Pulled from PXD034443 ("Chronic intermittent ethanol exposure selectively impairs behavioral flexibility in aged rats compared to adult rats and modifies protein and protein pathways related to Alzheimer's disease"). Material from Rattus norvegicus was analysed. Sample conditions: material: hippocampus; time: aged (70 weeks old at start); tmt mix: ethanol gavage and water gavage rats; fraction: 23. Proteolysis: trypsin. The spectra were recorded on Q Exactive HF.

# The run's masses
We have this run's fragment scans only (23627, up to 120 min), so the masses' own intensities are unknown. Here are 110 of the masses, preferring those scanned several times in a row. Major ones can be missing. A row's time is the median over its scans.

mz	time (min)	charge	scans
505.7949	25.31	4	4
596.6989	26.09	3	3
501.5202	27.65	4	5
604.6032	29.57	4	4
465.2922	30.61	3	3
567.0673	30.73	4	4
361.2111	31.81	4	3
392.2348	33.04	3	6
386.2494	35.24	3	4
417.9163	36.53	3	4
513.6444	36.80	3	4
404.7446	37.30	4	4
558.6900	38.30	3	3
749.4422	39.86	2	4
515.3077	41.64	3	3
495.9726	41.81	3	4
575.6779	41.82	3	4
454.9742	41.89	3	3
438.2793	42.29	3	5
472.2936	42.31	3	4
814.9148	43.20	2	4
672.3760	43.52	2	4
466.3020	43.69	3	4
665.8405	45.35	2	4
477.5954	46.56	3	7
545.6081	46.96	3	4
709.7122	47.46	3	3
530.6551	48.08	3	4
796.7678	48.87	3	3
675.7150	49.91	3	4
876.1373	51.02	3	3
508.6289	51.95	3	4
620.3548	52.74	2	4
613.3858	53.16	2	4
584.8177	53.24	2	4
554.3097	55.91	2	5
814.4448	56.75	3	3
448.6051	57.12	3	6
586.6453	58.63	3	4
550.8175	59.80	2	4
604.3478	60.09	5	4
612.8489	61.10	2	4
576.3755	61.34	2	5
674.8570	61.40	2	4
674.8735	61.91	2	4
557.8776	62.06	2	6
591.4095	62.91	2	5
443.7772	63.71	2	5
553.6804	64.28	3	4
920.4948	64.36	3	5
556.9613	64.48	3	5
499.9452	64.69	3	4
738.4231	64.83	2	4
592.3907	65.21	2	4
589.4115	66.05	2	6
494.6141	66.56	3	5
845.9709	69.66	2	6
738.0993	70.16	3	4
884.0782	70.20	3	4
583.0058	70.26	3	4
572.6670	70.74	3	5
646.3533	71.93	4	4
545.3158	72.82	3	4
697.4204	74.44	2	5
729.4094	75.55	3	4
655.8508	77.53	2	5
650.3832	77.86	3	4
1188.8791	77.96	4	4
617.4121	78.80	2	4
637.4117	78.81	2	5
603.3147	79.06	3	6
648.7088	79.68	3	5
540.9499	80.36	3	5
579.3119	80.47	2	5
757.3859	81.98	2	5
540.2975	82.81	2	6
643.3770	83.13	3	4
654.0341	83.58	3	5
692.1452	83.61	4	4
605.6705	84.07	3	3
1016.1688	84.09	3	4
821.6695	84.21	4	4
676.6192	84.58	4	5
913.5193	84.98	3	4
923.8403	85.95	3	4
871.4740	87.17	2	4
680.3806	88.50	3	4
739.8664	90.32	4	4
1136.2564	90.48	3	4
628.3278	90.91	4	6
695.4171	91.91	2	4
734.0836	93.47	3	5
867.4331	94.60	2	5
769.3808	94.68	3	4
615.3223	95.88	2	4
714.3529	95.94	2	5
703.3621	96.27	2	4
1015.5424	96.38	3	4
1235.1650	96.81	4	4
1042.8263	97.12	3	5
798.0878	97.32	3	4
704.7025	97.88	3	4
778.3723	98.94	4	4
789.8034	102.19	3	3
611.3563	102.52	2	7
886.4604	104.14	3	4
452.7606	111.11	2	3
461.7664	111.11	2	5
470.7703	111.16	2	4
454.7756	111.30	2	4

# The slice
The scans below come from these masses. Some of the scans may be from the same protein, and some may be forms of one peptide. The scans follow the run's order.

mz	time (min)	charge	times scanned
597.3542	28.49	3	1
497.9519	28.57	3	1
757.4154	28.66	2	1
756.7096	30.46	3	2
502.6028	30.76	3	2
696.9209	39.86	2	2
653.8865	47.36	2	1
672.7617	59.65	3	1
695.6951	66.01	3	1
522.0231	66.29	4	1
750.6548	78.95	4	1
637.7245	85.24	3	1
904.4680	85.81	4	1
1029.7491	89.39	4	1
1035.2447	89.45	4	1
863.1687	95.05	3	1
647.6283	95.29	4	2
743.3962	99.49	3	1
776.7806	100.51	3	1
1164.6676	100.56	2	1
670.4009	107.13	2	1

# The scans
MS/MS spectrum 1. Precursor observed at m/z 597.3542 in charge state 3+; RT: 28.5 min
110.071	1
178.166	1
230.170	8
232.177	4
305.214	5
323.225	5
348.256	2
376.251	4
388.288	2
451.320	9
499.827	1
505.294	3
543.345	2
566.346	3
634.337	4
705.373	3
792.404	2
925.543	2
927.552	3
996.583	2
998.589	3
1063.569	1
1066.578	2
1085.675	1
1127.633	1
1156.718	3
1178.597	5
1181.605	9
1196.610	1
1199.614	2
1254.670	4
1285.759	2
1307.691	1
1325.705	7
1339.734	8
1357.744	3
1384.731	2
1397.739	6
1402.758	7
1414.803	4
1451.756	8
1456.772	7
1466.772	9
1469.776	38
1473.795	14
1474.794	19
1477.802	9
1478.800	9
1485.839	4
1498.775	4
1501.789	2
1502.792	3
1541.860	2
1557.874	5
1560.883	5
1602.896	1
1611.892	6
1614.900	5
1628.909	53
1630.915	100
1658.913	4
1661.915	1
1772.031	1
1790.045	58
Peak identities:
m/z 451.320: y1
m/z 566.346: y2
m/z 499.827: y3++
m/z 1085.675: y4
m/z 543.345: y4++
m/z 1156.718: y5
m/z 1285.759: y6
m/z 1414.803: y7
m/z 376.251: b1
m/z 505.294: b2
m/z 634.337: b3
m/z 705.373: b4
m/z 792.404: b5
m/z 1339.734: b7
m/z 348.256: a1
m/z 1790.045: prec
m/z 305.214: intact tag
Best match: (+304.21)-AEEASK(+304.21)DK(+304.21) (confidence 90%)
Source protein: A-kinase anchor protein 12 (Akap12, Q5QD51)

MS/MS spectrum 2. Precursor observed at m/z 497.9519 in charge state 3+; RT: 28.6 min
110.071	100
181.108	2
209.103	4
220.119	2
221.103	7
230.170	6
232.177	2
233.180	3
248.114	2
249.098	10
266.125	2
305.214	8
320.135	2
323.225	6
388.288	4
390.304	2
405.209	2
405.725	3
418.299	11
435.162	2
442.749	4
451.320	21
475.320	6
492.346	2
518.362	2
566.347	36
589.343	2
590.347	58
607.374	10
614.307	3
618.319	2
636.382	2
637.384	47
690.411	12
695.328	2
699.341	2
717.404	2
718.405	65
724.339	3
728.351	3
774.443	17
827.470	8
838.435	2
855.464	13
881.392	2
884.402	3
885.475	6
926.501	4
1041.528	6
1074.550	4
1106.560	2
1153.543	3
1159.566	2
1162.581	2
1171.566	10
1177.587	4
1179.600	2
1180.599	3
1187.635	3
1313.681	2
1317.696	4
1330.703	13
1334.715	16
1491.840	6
Peak identities:
m/z 451.320: y1
m/z 566.347: y2
m/z 637.384: y3
m/z 774.443: y4
m/z 1074.550: y7
m/z 418.299: b1
m/z 475.320: b2
m/z 590.347: b3
m/z 718.405: b4
m/z 855.464: b5
m/z 926.501: b6
m/z 1041.528: b7
m/z 885.475: y5-NH3
m/z 442.749: y5-H2O++
m/z 838.435: b5-NH3
m/z 390.304: a1
m/z 690.411: a4
m/z 827.470: a5
m/z 1491.840: prec
m/z 181.108: internal HA-CO
m/z 209.103: internal HA
m/z 266.125: internal QH
m/z 110.071: imm(H)
m/z 305.214: intact tag
Best match: (+304.21)-LGDQHADK(+304.21) (confidence 99%)
Source protein: Amphiphysin (Amph, O08838)

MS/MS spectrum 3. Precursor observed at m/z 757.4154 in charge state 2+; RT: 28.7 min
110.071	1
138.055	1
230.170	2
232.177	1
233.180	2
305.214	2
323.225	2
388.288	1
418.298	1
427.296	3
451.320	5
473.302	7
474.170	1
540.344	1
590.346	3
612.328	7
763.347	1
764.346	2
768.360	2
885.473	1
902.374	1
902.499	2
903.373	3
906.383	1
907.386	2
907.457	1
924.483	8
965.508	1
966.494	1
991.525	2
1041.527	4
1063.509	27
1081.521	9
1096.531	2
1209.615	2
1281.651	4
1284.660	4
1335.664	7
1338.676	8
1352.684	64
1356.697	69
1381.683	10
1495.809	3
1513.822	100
Peak identities: no assignments
Best match: no reliable match

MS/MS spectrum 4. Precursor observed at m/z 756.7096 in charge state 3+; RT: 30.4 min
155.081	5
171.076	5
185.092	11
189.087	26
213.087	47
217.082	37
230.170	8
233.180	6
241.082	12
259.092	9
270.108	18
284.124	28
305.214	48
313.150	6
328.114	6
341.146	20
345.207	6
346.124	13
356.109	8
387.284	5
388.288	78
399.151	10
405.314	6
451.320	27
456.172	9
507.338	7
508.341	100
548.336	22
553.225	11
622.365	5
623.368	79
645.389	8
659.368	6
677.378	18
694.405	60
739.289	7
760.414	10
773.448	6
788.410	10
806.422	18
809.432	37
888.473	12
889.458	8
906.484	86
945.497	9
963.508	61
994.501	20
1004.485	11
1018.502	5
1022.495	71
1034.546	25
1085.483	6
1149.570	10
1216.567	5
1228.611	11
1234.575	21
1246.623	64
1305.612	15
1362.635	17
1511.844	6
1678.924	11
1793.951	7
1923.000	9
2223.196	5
Peak identities:
m/z 451.320: y1
m/z 508.341: y2
m/z 623.368: y3
m/z 694.405: y4
m/z 809.432: y5
m/z 906.484: y6
m/z 963.508: y7
m/z 1034.546: y8
m/z 1149.570: y9
m/z 1246.623: y10
m/z 1678.924: y11
m/z 1793.951: y12
m/z 1923.000: y13
m/z 217.082: b2
m/z 346.124: b3
m/z 1022.495: b6
m/z 1234.575: b8
m/z 1305.612: b9
m/z 1362.635: b10
m/z 677.378: y4-NH3
m/z 888.473: y6-H2O
m/z 889.458: y6-NH3
m/z 945.497: y7-H2O
m/z 1228.611: y10-H2O
m/z 328.114: b3-H2O
m/z 1004.485: b6-H2O
m/z 1216.567: b8-H2O
m/z 189.087: a2
m/z 994.501: a6
m/z 155.081: internal GP
m/z 185.092: internal PD-CO
m/z 213.087: internal PD
m/z 241.082: internal EE-H2O
m/z 259.092: internal EE
m/z 270.108: internal GPD
m/z 284.124: internal PDA
m/z 341.146: internal PDAG
m/z 399.151: internal PDAD
m/z 456.172: internal PDADG
m/z 548.336: internal DK(+304.21)
m/z 553.225: internal PDAGPD
m/z 645.389: internal DK(+304.21)P
m/z 760.414: internal DK(+304.21)PD
m/z 806.422: internal EEDK(+304.21)
m/z 305.214: intact tag
Best match: SEEEDK(+304.21)PDAGPDADGK(+304.21) (confidence 99%)
Source protein: A-kinase anchor protein 12 (Akap12, Q5QD51)

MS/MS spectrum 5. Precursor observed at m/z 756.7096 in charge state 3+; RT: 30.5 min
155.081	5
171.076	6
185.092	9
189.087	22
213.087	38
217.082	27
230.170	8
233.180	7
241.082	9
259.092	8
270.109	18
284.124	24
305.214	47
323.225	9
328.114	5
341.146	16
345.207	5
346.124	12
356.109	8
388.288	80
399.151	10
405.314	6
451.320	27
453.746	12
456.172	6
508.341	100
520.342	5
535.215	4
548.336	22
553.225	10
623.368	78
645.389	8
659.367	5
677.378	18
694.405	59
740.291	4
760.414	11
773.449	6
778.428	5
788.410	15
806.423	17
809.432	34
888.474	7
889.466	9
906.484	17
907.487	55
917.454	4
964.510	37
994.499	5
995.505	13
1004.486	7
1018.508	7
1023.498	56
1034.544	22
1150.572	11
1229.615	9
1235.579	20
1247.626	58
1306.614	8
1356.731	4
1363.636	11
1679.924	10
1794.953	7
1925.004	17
Same precursor as scan 4 and at about the same time. The peaks in common include that scan's b3, y1, y2, y3, y4, y5, y6 and y8.
Peak identities:
m/z 451.320: y1
m/z 508.341: y2
m/z 623.368: y3
m/z 694.405: y4
m/z 809.432: y5
m/z 906.484: y6
m/z 453.746: y6++
m/z 1034.544: y8
m/z 217.082: b2
m/z 346.124: b3
m/z 677.378: y4-NH3
m/z 888.474: y6-H2O
m/z 889.466: y6-NH3
m/z 328.114: b3-H2O
m/z 1004.486: b6-H2O
m/z 189.087: a2
m/z 270.109: internal GPD
m/z 284.124: internal PDA
m/z 341.146: internal PDAG
m/z 399.151: internal PDAD
m/z 456.172: internal PDADG
m/z 553.225: internal PDAGPD
m/z 645.389: internal DK(+304.21)P
m/z 760.414: internal DK(+304.21)PD
m/z 806.423: internal EEDK(+304.21)
m/z 305.214: intact tag
Best match: SEEEDK(+304.21)PDAGPDADGK(+304.21) (confidence 99%)
Source protein: A-kinase anchor protein 12 (Akap12, Q5QD51)

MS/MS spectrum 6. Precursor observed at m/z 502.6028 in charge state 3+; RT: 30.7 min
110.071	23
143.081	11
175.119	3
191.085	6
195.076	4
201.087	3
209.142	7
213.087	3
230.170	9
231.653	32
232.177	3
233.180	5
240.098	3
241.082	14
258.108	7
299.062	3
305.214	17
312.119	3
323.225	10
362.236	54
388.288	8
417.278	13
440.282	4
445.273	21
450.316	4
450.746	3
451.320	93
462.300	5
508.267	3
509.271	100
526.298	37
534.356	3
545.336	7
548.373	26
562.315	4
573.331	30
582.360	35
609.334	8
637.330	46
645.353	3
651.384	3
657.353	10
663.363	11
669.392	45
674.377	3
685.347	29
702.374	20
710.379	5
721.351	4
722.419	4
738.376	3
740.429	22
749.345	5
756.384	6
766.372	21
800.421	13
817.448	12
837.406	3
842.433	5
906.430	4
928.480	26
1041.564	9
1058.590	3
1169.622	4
Peak identities:
m/z 451.320: y1
m/z 582.360: y2
m/z 669.392: y3
m/z 740.429: y4
m/z 362.236: b1
m/z 509.271: b2
m/z 637.330: b3
m/z 766.372: b4
m/z 837.406: b5
m/z 651.384: y3-H2O
m/z 722.419: y4-H2O
m/z 445.273: b2-CH4SO
m/z 573.331: b3-CH4SO
m/z 702.374: b4-CH4SO
m/z 749.345: b4-NH3
m/z 906.430: b6-H2O
m/z 609.334: a3
m/z 738.376: a4
m/z 201.087: internal EA
m/z 240.098: internal QE-H2O
m/z 258.108: internal QE
m/z 305.214: intact tag
Best match: (+304.21)-GM(+15.99)QEASMK(+304.21) (confidence 99%)
Source protein: Amphiphysin (Amph, O08838)

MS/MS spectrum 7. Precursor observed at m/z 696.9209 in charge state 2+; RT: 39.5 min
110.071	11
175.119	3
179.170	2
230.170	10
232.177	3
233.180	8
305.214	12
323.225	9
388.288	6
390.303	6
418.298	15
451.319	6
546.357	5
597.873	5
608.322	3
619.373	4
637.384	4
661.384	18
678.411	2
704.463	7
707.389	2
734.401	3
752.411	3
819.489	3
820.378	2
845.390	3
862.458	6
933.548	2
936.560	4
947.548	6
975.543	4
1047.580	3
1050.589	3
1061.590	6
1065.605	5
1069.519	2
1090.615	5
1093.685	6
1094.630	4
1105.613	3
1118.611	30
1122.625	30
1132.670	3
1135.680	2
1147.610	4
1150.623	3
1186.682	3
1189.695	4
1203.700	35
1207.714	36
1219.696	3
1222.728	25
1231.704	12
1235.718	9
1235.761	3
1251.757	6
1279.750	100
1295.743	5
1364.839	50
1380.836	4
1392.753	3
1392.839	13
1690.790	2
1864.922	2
Peak identities: no assignments
Best match: no peptide assigned

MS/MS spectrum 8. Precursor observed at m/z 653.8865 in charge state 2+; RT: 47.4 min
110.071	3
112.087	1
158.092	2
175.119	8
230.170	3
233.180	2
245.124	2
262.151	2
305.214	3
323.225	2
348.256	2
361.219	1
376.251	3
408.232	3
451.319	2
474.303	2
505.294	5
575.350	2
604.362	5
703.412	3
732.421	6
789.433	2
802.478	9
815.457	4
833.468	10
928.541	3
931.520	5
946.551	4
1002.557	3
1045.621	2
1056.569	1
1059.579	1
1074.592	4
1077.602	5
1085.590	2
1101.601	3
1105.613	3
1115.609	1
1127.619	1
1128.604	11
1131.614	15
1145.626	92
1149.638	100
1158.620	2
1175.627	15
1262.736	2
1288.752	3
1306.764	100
Peak identities:
m/z 175.119: y1
m/z 262.151: y2
m/z 361.219: y3
m/z 474.303: y4
m/z 575.350: y5
m/z 703.412: y6
m/z 802.478: y7
m/z 931.520: y8
m/z 376.251: b1
m/z 505.294: b2
m/z 604.362: b3
m/z 732.421: b4
m/z 833.468: b5
m/z 946.551: b6
m/z 1045.621: b7
m/z 158.092: y1-NH3
m/z 245.124: y2-NH3
m/z 815.457: b5-H2O
m/z 928.541: b6-H2O
m/z 348.256: a1
m/z 1306.764: prec
m/z 112.087: imm(R-NH3)
m/z 305.214: intact tag
Best match: (+304.21)-AEVQTLVSR (confidence 99%)
Source protein: Choline dehydrogenase, mitochondrial (Chdh, Q6UPE0)

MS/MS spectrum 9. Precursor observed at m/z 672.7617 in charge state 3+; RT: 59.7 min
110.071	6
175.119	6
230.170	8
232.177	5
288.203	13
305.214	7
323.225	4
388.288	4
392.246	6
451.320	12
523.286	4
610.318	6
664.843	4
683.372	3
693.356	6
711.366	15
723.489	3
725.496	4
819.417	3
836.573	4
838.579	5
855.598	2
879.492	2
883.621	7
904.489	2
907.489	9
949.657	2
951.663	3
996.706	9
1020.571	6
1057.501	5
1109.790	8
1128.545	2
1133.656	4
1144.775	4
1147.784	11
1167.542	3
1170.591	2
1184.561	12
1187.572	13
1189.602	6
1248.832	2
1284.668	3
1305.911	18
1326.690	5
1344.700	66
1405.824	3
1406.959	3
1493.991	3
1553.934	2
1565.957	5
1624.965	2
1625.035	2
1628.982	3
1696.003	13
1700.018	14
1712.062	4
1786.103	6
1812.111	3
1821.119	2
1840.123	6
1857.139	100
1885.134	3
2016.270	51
Peak identities:
m/z 451.320: y1
m/z 883.621: y2
m/z 996.706: y3
m/z 1109.790: y4
m/z 1305.911: y6
m/z 1406.959: y7
m/z 1493.991: y8
m/z 1625.035: y9
m/z 392.246: b1
m/z 523.286: b2
m/z 610.318: b3
m/z 711.366: b4
m/z 907.489: b6
m/z 1020.571: b7
m/z 1133.656: b8
m/z 1565.957: b9
m/z 693.356: b4-H2O
m/z 683.372: a4
m/z 879.492: a6
m/z 2016.270: prec
m/z 855.598: internal PVILK(+304.21)
m/z 305.214: intact tag
Best match: (+304.21)-SMSTPVILK(+304.21)K(+304.21) (confidence 99%)
Source protein: Acyl-CoA thioesterase 9 (Acot9, F7ETS0)

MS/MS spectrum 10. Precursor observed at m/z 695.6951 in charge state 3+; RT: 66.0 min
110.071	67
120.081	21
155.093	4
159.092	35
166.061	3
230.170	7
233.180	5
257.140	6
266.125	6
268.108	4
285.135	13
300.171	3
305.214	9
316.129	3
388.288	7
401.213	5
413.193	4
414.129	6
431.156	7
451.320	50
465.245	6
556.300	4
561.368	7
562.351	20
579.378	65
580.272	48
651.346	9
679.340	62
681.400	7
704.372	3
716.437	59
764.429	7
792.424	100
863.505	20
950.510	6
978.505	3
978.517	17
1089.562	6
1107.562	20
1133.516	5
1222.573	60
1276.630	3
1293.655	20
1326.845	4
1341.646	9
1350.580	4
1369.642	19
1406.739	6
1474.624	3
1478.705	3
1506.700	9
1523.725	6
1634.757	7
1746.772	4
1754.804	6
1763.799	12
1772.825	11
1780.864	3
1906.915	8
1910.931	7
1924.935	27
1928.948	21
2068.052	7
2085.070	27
Peak identities:
m/z 451.320: y1
m/z 579.378: y2
m/z 716.437: y3
m/z 863.505: y4
m/z 1293.655: y7
m/z 1406.739: y8
m/z 465.245: b1
m/z 580.272: b2
m/z 679.340: b3
m/z 792.424: b4
m/z 978.505: b5
m/z 1222.573: b7
m/z 1369.642: b8
m/z 1506.700: b9
m/z 1634.757: b10
m/z 561.368: y2-H2O
m/z 562.351: y2-NH3
m/z 1089.562: y6-H2O
m/z 1276.630: y7-NH3
m/z 651.346: a3
m/z 764.429: a4
m/z 950.510: a5
m/z 1341.646: a8
m/z 1478.705: a9
m/z 2085.070: prec
m/z 257.140: internal FH-CO
m/z 266.125: internal HQ
m/z 285.135: internal FH
m/z 300.171: internal LW
m/z 316.129: internal WE
m/z 413.193: internal FHQ
m/z 431.156: internal WED
m/z 110.071: imm(H)
m/z 120.081: imm(F)
m/z 159.092: imm(W)
m/z 305.214: intact tag
Best match: (+304.21)-C(+57.02)DVLWEDFHQK(+304.21) (confidence 99%)
Source protein: Amphiphysin (Amph, O08838)

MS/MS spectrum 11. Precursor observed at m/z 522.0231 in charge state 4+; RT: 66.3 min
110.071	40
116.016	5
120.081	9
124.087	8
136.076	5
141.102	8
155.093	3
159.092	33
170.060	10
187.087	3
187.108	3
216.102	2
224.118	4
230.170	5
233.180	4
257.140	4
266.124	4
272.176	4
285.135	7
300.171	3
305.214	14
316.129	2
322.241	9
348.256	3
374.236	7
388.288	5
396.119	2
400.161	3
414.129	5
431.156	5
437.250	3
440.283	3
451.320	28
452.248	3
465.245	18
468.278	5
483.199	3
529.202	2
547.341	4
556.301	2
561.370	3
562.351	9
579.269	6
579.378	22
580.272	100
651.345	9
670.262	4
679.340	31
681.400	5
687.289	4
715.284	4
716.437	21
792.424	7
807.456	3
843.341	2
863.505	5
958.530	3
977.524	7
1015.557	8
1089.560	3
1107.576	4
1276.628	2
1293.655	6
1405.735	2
Same neutral mass as scan 10, in a different charge state and at about the same time. Recurring here: scan 10's b2, b3, b4, y1, y2, y3, y4 and y7.
Peak identities:
m/z 451.320: y1
m/z 579.378: y2
m/z 716.437: y3
m/z 863.505: y4
m/z 1107.576: y6
m/z 1293.655: y7
m/z 465.245: b1
m/z 580.272: b2
m/z 679.340: b3
m/z 792.424: b4
m/z 561.370: y2-H2O
m/z 562.351: y2-NH3
m/z 1089.560: y6-H2O
m/z 1276.628: y7-NH3
m/z 437.250: a1
m/z 651.345: a3
m/z 257.140: internal FH-CO
m/z 266.124: internal HQ
m/z 272.176: internal LW-CO
m/z 285.135: internal FH
m/z 300.171: internal LW
m/z 316.129: internal WE
m/z 400.161: internal DFH
m/z 431.156: internal WED
m/z 529.202: internal EDFH
m/z 110.071: imm(H)
m/z 120.081: imm(F)
m/z 159.092: imm(W)
m/z 305.214: intact tag
Best match: (+304.21)-C(+57.02)DVLWEDFHQK(+304.21) (confidence 99%)
Source protein: Amphiphysin (Amph, O08838)

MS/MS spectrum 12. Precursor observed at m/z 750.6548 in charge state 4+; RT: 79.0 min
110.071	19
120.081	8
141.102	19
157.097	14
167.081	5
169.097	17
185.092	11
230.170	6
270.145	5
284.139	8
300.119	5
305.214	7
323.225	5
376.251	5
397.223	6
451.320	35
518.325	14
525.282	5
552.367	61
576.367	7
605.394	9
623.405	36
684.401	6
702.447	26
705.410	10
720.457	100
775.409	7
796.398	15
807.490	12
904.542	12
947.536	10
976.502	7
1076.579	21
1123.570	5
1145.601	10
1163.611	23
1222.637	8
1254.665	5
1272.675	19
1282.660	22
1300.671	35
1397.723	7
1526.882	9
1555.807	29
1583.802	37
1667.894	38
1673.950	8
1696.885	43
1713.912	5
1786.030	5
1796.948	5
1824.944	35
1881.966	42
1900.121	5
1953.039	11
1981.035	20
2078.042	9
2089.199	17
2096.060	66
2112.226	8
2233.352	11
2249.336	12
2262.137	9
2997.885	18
Peak identities:
m/z 451.320: y1
m/z 552.367: y2
m/z 623.405: y3
m/z 720.457: y4
m/z 807.490: y5
m/z 904.542: y6
m/z 376.251: b1
m/z 576.367: b3
m/z 705.410: b4
m/z 947.536: b6
m/z 1076.579: b7
m/z 1163.611: b8
m/z 1300.671: b9
m/z 1397.723: b10
m/z 1583.802: b11
m/z 1696.885: b12
m/z 1824.944: b13
m/z 1881.966: b14
m/z 1981.035: b15
m/z 2096.060: b16
m/z 605.394: y3-H2O
m/z 702.447: y4-H2O
m/z 1145.601: b8-H2O
m/z 1282.660: b9-H2O
m/z 2078.042: b16-H2O
m/z 2262.137: b18-H2O
m/z 1272.675: a9
m/z 1555.807: a11
m/z 1796.948: a13
m/z 1953.039: a15
m/z 141.102: internal PA-CO
m/z 157.097: internal GV
m/z 167.081: internal PS-H2O
m/z 169.097: internal PA
m/z 185.092: internal PS
m/z 270.145: internal PAT
m/z 284.139: internal PW
m/z 300.119: internal DPS
m/z 397.223: internal PWL
m/z 525.282: internal PWLQ
m/z 110.071: imm(H)
m/z 305.214: intact tag
Best match: (+304.21)-ASLEEIESHPWLQGVDPSPATK(+304.21) (confidence 99%)
Source protein: SNF-related serine/threonine-protein kinase (Snrk, Q63553)

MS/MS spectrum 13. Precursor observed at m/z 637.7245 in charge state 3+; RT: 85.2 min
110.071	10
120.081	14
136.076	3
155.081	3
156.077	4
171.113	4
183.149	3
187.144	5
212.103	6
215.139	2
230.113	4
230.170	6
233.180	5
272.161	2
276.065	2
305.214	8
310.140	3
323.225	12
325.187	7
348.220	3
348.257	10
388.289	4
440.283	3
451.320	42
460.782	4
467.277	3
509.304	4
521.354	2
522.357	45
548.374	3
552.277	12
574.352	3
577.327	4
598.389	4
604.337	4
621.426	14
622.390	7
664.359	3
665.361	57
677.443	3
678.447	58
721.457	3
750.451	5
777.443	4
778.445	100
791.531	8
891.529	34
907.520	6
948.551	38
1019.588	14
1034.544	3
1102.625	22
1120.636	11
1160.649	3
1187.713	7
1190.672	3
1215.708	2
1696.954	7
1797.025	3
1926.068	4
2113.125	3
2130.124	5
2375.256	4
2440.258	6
Peak identities:
m/z 451.320: y1
m/z 522.357: y2
m/z 621.426: y3
m/z 678.447: y4
m/z 791.531: y5
m/z 552.277: b2
m/z 665.361: b3
m/z 778.445: b4
m/z 891.529: b5
m/z 948.551: b6
m/z 1019.588: b7
m/z 1120.636: b8
m/z 1102.625: b8-H2O
m/z 1215.708: b9-H2O
m/z 750.451: a4
m/z 171.113: internal LG
m/z 187.144: internal TI-CO
m/z 212.103: internal GAT-H2O
m/z 215.139: internal TI
m/z 230.113: internal GAT
m/z 272.161: internal TIG
m/z 305.214: intact tag
Best match: (+304.21)-SC(+57.02)LLLGATIGVAK(+304.21) (confidence 99%)
Source protein: ABC-type oligopeptide transporter ABCB9 (Abcb9, Q9QYJ4)

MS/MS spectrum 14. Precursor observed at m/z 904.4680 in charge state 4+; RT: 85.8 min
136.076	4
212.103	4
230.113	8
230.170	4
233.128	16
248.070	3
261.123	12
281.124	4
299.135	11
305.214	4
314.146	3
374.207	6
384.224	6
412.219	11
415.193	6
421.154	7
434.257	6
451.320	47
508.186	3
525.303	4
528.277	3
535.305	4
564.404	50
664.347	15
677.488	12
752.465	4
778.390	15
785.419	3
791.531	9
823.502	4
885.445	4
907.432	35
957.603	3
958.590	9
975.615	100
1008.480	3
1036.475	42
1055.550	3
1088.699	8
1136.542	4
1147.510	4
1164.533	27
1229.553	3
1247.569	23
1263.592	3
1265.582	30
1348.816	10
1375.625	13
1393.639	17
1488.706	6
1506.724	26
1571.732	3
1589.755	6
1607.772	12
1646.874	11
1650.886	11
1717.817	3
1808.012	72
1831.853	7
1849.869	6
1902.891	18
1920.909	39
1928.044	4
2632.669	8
Peak identities:
m/z 451.320: y1
m/z 564.404: y2
m/z 677.488: y3
m/z 791.531: y4
m/z 975.615: y6
m/z 1088.699: y7
m/z 1348.816: y9
m/z 434.257: b1
m/z 535.305: b2
m/z 664.347: b3
m/z 778.390: b4
m/z 907.432: b5
m/z 1036.475: b6
m/z 1164.533: b7
m/z 1265.582: b8
m/z 1393.639: b9
m/z 1506.724: b10
m/z 1607.772: b11
m/z 1849.869: b13
m/z 1920.909: b14
m/z 957.603: y6-H2O
m/z 958.590: y6-NH3
m/z 1147.510: b7-NH3
m/z 1247.569: b8-H2O
m/z 1375.625: b9-H2O
m/z 1488.706: b10-H2O
m/z 1589.755: b11-H2O
m/z 1717.817: b12-H2O
m/z 1831.853: b13-H2O
m/z 1902.891: b14-H2O
m/z 1008.480: a6
m/z 1136.542: a7
m/z 212.103: internal QT-H2O
m/z 230.113: internal QT
m/z 233.128: internal PY-CO
m/z 248.070: internal SC(+57.02)
m/z 261.123: internal PY
m/z 281.124: internal PSN-H2O
m/z 299.135: internal PSN
m/z 314.146: internal QNA
m/z 374.207: internal PYL
m/z 412.219: internal LPSN
m/z 415.193: internal TQNA
m/z 421.154: internal C(+57.02)PY
m/z 508.186: internal SC(+57.02)PY
m/z 525.303: internal PSNLL
m/z 136.076: imm(Y)
m/z 305.214: intact tag
Best match: (+304.21)-ETENEEQTQLTQNAVSC(+57.02)PYLPSNLLK(+304.21) (confidence 99%)
Source protein: Potassium voltage-gated channel subfamily A member 4 (Kcna4, P15385)

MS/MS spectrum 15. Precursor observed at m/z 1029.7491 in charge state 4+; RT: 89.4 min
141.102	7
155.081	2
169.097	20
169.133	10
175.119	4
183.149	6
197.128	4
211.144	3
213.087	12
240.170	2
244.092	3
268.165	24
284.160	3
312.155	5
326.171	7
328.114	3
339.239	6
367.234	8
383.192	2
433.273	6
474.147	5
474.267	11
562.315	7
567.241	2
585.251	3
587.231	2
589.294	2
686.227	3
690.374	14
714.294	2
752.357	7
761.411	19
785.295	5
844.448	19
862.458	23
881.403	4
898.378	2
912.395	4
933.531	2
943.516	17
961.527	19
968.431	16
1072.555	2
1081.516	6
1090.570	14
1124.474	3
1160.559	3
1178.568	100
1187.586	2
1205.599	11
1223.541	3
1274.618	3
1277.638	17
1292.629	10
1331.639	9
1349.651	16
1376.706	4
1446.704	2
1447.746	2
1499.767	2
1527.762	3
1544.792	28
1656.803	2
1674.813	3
Peak identities:
m/z 175.119: y1
m/z 474.267: y4
m/z 589.294: y5
m/z 752.357: y6
m/z 881.403: y7
m/z 968.431: y8
m/z 1081.516: y9
m/z 1178.568: y10
m/z 1277.638: y11
m/z 1376.706: y12
m/z 1447.746: y13
m/z 1544.792: y14
m/z 433.273: b1
m/z 562.315: b2
m/z 690.374: b3
m/z 761.411: b4
m/z 862.458: b5
m/z 961.527: b6
m/z 1090.570: b7
m/z 1205.599: b8
m/z 1292.629: b9
m/z 1349.651: b10
m/z 1446.704: b11
m/z 1674.813: b13
m/z 1160.559: y10-H2O
m/z 844.448: b5-H2O
m/z 943.516: b6-H2O
m/z 1072.555: b7-H2O
m/z 1187.586: b8-H2O
m/z 1274.618: b9-H2O
m/z 1331.639: b10-H2O
m/z 1527.762: b12-H2O
m/z 1656.803: b13-H2O
m/z 933.531: a6
m/z 141.102: internal PA-CO
m/z 155.081: internal GP
m/z 169.097: internal PA
m/z 169.133: internal PV-CO
m/z 183.149: internal PL-CO
m/z 197.128: internal PV
m/z 211.144: internal PL
m/z 213.087: internal DP
m/z 244.092: internal NE
m/z 268.165: internal VPA
m/z 312.155: internal PDV
m/z 326.171: internal PVE
m/z 328.114: internal DDP
m/z 367.234: internal VPAV
m/z 383.192: internal GPVE
m/z 474.147: internal NEDD
Best match: (+304.21)-QEQATVEDSGPVEINEDDPDVPAVVPLSEYDAVER (confidence 99%)
Source protein: A-kinase anchor protein 12 (Akap12, Q5QD51)

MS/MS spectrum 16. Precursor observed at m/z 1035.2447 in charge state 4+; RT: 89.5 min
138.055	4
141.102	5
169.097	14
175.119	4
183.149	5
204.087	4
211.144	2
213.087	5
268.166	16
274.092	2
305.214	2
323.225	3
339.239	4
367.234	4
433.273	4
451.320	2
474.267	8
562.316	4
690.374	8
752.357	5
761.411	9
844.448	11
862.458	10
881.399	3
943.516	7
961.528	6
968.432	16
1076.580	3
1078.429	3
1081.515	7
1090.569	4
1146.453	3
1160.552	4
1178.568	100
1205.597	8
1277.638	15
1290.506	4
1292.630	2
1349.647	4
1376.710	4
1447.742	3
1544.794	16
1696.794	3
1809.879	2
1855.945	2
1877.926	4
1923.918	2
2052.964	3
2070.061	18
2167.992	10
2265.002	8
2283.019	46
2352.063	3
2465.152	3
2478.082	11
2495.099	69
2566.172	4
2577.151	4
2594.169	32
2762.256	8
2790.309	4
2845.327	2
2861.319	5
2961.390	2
Compared with scan 15, this peptide measures about 21.98 Da heavier. Shared peaks include that scan's y7, y8, y9, y10, y11, y12, y13 and y14. Moved by the same mass: scan 15's b13 to 1696.794.
Peak identities:
m/z 175.119: y1
m/z 474.267: y4
m/z 752.357: y6
m/z 881.399: y7
m/z 968.432: y8
m/z 1081.515: y9
m/z 1178.568: y10
m/z 1277.638: y11
m/z 1376.710: y12
m/z 1447.742: y13
m/z 1544.794: y14
m/z 1855.945: y17
m/z 433.273: b1
m/z 562.316: b2
m/z 690.374: b3
m/z 761.411: b4
m/z 862.458: b5
m/z 961.528: b6
m/z 1090.569: b7
m/z 1205.597: b8
m/z 1292.630: b9
m/z 1349.647: b10
m/z 1696.794: b13
m/z 1809.879: b14
m/z 1923.918: b15
m/z 2052.964: b16
m/z 2167.992: b17
m/z 2283.019: b18
m/z 2495.099: b20
m/z 2594.169: b21
m/z 2762.256: b23
m/z 2861.319: b24
m/z 1160.552: y10-H2O
m/z 844.448: b5-H2O
m/z 943.516: b6-H2O
m/z 2265.002: b18-H2O
m/z 2478.082: b20-NH3
m/z 2577.151: b21-NH3
m/z 2566.172: a21
m/z 141.102: internal PA-CO
m/z 169.097: internal PA
m/z 183.149: internal PL-CO
m/z 211.144: internal PL
m/z 213.087: internal DP
m/z 268.166: internal VPA
m/z 367.234: internal VPAV
m/z 305.214: intact tag
Best match: (+304.21)-QEQATVEDSGPVEINEDDPDVPAVVPLSEYDAVER and a sodium ion in place of a proton (+21.982 Da), position not fixed by the fragments (confidence 90%)
Source protein: A-kinase anchor protein 12 (Akap12, Q5QD51)

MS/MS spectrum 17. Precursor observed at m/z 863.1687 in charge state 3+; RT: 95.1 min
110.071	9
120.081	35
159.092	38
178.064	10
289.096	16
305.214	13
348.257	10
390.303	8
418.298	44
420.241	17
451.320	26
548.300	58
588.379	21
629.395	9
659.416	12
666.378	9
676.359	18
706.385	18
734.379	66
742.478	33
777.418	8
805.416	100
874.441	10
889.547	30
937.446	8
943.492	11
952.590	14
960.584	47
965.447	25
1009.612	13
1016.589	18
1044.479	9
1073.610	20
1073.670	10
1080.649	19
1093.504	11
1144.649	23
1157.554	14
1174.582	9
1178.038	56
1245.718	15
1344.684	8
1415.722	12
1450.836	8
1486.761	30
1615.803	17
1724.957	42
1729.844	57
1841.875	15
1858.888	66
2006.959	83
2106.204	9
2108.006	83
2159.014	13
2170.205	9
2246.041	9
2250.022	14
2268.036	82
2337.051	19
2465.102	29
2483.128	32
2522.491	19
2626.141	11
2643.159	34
Peak identities:
m/z 451.320: y1
m/z 588.379: y2
m/z 659.416: y3
m/z 1016.589: y6
m/z 1073.610: y7
m/z 1144.649: y8
m/z 2170.205: y18
m/z 418.298: b1
m/z 629.395: b3
m/z 742.478: b4
m/z 889.547: b5
m/z 960.584: b6
m/z 1073.670: b7
m/z 1245.718: b9
m/z 952.590: y6-CH4SO
m/z 1009.612: y7-CH4SO
m/z 1080.649: y8-CH4SO
m/z 1450.836: y12-CH4SO
m/z 2106.204: y18-CH4SO
m/z 390.303: a1
m/z 110.071: imm(H)
m/z 120.081: imm(F)
m/z 305.214: intact tag
Best match: (+304.21)-IPNIFAIGDVVAGPM(+15.99)LAHK(+304.21) (confidence 99%)
Source protein: Dihydrolipoyl dehydrogenase, mitochondrial (Dld, Q6P6R2)

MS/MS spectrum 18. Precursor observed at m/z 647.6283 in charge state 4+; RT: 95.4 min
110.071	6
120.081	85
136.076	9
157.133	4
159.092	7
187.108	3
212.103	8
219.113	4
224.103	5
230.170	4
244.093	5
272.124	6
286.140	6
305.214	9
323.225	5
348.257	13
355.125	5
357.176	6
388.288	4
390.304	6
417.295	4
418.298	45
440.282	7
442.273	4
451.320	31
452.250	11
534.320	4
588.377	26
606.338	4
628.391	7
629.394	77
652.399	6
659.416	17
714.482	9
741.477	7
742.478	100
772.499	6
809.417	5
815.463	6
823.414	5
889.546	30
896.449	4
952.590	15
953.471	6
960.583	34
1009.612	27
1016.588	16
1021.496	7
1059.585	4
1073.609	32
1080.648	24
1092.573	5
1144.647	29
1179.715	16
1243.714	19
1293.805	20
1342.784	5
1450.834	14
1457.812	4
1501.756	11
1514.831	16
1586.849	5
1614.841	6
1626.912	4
Same neutral mass as scan 17, in a different charge state and at about the same time. Shared peaks include that scan's b5, b6, y1, y2, y3, y6, y7 and y8.
Peak identities:
m/z 451.320: y1
m/z 588.377: y2
m/z 659.416: y3
m/z 772.499: y4
m/z 1016.588: y6
m/z 1073.609: y7
m/z 1144.647: y8
m/z 1243.714: y9
m/z 1342.784: y10
m/z 1457.812: y11
m/z 1514.831: y12
m/z 418.298: b1
m/z 629.394: b3
m/z 742.478: b4
m/z 889.546: b5
m/z 960.583: b6
m/z 952.590: y6-CH4SO
m/z 1009.612: y7-CH4SO
m/z 1080.648: y8-CH4SO
m/z 1179.715: y9-CH4SO
m/z 1450.834: y12-CH4SO
m/z 390.304: a1
m/z 714.482: a4
m/z 212.103: internal PN
m/z 219.113: internal FA
m/z 272.124: internal GDV
m/z 286.140: internal IGD
m/z 357.176: internal AIGD
m/z 110.071: imm(H)
m/z 120.081: imm(F)
m/z 305.214: intact tag
Best match: (+304.21)-IPNIFAIGDVVAGPM(+15.99)LAHK(+304.21) (confidence 99%)
Source protein: Dihydrolipoyl dehydrogenase, mitochondrial (Dld, Q6P6R2)

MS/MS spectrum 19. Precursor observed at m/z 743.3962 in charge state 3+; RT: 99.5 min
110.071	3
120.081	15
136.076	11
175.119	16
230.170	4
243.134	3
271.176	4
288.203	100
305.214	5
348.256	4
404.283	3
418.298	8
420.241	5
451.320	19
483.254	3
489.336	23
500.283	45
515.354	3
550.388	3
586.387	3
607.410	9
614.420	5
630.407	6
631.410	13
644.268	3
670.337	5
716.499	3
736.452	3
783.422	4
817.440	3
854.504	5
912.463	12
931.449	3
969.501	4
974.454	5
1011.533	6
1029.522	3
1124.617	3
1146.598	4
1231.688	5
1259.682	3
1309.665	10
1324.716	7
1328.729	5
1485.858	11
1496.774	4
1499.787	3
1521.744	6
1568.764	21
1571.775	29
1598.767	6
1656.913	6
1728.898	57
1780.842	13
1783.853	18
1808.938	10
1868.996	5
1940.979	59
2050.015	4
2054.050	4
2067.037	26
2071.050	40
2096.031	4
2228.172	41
Peak identities: no assignments
Best match: no confident match

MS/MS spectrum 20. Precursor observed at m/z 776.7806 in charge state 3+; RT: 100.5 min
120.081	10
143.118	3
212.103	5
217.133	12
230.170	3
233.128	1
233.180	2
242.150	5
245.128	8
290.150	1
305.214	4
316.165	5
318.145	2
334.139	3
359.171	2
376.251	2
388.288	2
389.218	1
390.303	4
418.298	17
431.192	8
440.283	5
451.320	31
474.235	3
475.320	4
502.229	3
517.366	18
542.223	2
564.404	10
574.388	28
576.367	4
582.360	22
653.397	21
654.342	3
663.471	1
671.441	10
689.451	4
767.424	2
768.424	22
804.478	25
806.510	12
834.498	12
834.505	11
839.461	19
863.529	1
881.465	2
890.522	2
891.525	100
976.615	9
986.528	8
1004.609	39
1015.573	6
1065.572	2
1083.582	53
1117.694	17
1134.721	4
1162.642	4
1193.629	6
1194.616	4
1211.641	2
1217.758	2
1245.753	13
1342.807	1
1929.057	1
Peak identities:
m/z 451.320: y1
m/z 582.360: y2
m/z 653.397: y3
m/z 768.424: y4
m/z 839.461: y5
m/z 986.528: y6
m/z 1083.582: y7
m/z 1211.641: y8
m/z 418.298: b1
m/z 517.366: b2
m/z 574.388: b3
m/z 671.441: b4
m/z 834.505: b5
m/z 891.525: b6
m/z 1004.609: b7
m/z 1117.694: b8
m/z 1245.753: b9
m/z 1342.807: b10
m/z 1065.572: y7-H2O
m/z 1193.629: y8-H2O
m/z 1194.616: y8-NH3
m/z 390.303: a1
m/z 806.510: a5
m/z 863.529: a6
m/z 976.615: a7
m/z 1217.758: a9
m/z 217.133: internal PF-CO
m/z 242.150: internal LQ
m/z 245.128: internal PF
m/z 316.165: internal PFA
m/z 318.145: internal GPY
m/z 334.139: internal FAD
m/z 431.192: internal PFAD
m/z 502.229: internal PFADA
m/z 120.081: imm(F)
m/z 305.214: intact tag
Best match: (+304.21)-IVGPYGILQPFADAMK(+304.21) (confidence 99%)
Source protein: NADH-ubiquinone oxidoreductase chain 1 (Mt-nd1, P03889)

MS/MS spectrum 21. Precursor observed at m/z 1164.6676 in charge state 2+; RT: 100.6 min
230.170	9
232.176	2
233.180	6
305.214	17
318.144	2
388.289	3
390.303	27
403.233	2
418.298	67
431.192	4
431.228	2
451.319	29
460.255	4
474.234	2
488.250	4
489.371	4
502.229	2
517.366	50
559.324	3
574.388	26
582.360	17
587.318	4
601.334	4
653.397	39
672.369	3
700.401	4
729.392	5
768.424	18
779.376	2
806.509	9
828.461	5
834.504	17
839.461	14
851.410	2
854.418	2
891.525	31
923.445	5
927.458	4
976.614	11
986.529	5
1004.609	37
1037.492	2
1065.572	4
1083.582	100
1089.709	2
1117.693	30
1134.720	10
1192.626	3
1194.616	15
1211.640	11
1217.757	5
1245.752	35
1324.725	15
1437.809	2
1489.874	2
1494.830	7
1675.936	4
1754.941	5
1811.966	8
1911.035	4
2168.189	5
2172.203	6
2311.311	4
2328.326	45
Same neutral mass as scan 20, in a different charge state and at about the same time. Shared peaks include scan 20's y1, y2, y3, y4, y5, y6, y7 and y8.
Peak identities:
m/z 451.319: y1
m/z 582.360: y2
m/z 653.397: y3
m/z 768.424: y4
m/z 839.461: y5
m/z 986.529: y6
m/z 1083.582: y7
m/z 1211.640: y8
m/z 1324.725: y9
m/z 1437.809: y10
m/z 1494.830: y11
m/z 1754.941: y13
m/z 1811.966: y14
m/z 1911.035: y15
m/z 418.298: b1
m/z 517.366: b2
m/z 574.388: b3
m/z 834.504: b5
m/z 891.525: b6
m/z 1004.609: b7
m/z 1117.693: b8
m/z 1245.752: b9
m/z 1489.874: b11
m/z 1675.936: b13
m/z 1065.572: y7-H2O
m/z 1194.616: y8-NH3
m/z 390.303: a1
m/z 489.371: a2
m/z 806.509: a5
m/z 976.614: a7
m/z 1217.757: a9
m/z 2328.326: prec
m/z 318.144: internal GPY
m/z 431.192: internal PFAD
m/z 431.228: internal PYGI
m/z 502.229: internal PFADA
m/z 672.369: internal PYGILQ
m/z 305.214: intact tag
Best match: (+304.21)-IVGPYGILQPFADAMK(+304.21) (confidence 99%)
Source protein: NADH-ubiquinone oxidoreductase chain 1 (Mt-nd1, P03889)

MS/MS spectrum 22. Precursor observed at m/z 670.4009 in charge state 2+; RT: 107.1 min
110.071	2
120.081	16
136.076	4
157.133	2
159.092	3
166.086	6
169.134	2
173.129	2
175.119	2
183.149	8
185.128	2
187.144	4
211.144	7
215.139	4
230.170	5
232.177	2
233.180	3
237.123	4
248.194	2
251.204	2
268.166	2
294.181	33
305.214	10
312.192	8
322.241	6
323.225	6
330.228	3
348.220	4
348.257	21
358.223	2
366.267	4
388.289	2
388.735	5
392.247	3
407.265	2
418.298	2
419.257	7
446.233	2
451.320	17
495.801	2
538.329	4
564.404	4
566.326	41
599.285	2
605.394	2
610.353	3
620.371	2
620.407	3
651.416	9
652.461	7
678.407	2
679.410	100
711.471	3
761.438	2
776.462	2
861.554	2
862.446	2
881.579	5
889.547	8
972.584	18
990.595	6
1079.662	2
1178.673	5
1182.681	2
Peak identities:
m/z 166.086: y1
m/z 237.123: y2
m/z 419.257: b1
m/z 566.326: b2
m/z 679.410: b3
m/z 776.462: b4
m/z 889.547: b5
m/z 990.595: b6
m/z 972.584: b6-H2O
m/z 538.329: a2
m/z 651.416: a3
m/z 861.554: a5
m/z 157.133: internal LA-CO
m/z 183.149: internal LP-CO
m/z 185.128: internal LA
m/z 187.144: internal LT-CO
m/z 211.144: internal LP
m/z 215.139: internal LT
m/z 294.181: internal PLT-H2O
m/z 312.192: internal PLT
m/z 120.081: imm(F)
m/z 305.214: intact tag
Best match: (+304.21)-NFLPLTLAF (confidence 99%)
Source protein: NADH-ubiquinone oxidoreductase chain 1 (Mt-nd1, P03889)

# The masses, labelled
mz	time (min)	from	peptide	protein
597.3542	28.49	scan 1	(+304.21)-AEEASK(+304.21)DK(+304.21)	Akap12
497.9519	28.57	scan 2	(+304.21)-LGDQHADK(+304.21)	Amph
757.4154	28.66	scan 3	no label	-
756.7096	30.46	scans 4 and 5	SEEEDK(+304.21)PDAGPDADGK(+304.21)	Akap12
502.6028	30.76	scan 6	(+304.21)-GM(+15.99)QEASMK(+304.21)	Amph
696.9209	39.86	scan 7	no label	-
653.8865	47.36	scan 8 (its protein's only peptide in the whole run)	(+304.21)-AEVQTLVSR	Chdh (rests on one peptide)
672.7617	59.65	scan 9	(+304.21)-SMSTPVILK(+304.21)K(+304.21)	Acot9
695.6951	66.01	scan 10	(+304.21)-C(+57.02)DVLWEDFHQK(+304.21)	Amph
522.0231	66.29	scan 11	(+304.21)-C(+57.02)DVLWEDFHQK(+304.21)	Amph
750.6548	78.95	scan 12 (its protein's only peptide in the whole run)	(+304.21)-ASLEEIESHPWLQGVDPSPATK(+304.21)	Snrk (rests on one peptide)
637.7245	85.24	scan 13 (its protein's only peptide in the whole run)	(+304.21)-SC(+57.02)LLLGATIGVAK(+304.21)	Abcb9 (rests on one peptide)
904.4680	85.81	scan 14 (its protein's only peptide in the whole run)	(+304.21)-ETENEEQTQLTQNAVSC(+57.02)PYLPSNLLK(+304.21)	Kcna4 (rests on one peptide)
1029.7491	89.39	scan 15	(+304.21)-QEQATVEDSGPVEINEDDPDVPAVVPLSEYDAVER	Akap12
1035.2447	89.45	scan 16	(+304.21)-QEQATVEDSGPVEINEDDPDVPAVVPLSEYDAVER and a sodium ion in place of a proton (+21.982 Da), position not fixed by the fragments	Akap12
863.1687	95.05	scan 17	(+304.21)-IPNIFAIGDVVAGPM(+15.99)LAHK(+304.21)	Dld
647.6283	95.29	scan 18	(+304.21)-IPNIFAIGDVVAGPM(+15.99)LAHK(+304.21)	Dld
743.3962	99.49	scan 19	no label	-
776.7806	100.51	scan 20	(+304.21)-IVGPYGILQPFADAMK(+304.21)	Mt-nd1
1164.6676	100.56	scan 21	(+304.21)-IVGPYGILQPFADAMK(+304.21)	Mt-nd1
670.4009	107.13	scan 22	(+304.21)-NFLPLTLAF	Mt-nd1

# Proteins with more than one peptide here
- Scans 1, 4, 5, 15 and 16: 3 peptides of A-kinase anchor protein 12 (Akap12, Q5QD51). These scans cover residues 701-708, 806-840 and 1466-1481 of its 1687 residues.
- Scans 2, 6, 10 and 11: 3 peptides of Amphiphysin (Amph, O08838). These scans cover residues 69-76, 102-112 and 234-241 of its 683 residues.
- Scans 20, 21 and 22: 2 peptides of NADH-ubiquinone oxidoreductase chain 1 (Mt-nd1, P03889). These scans cover residues 39-54 and 292-300 of its 318 residues.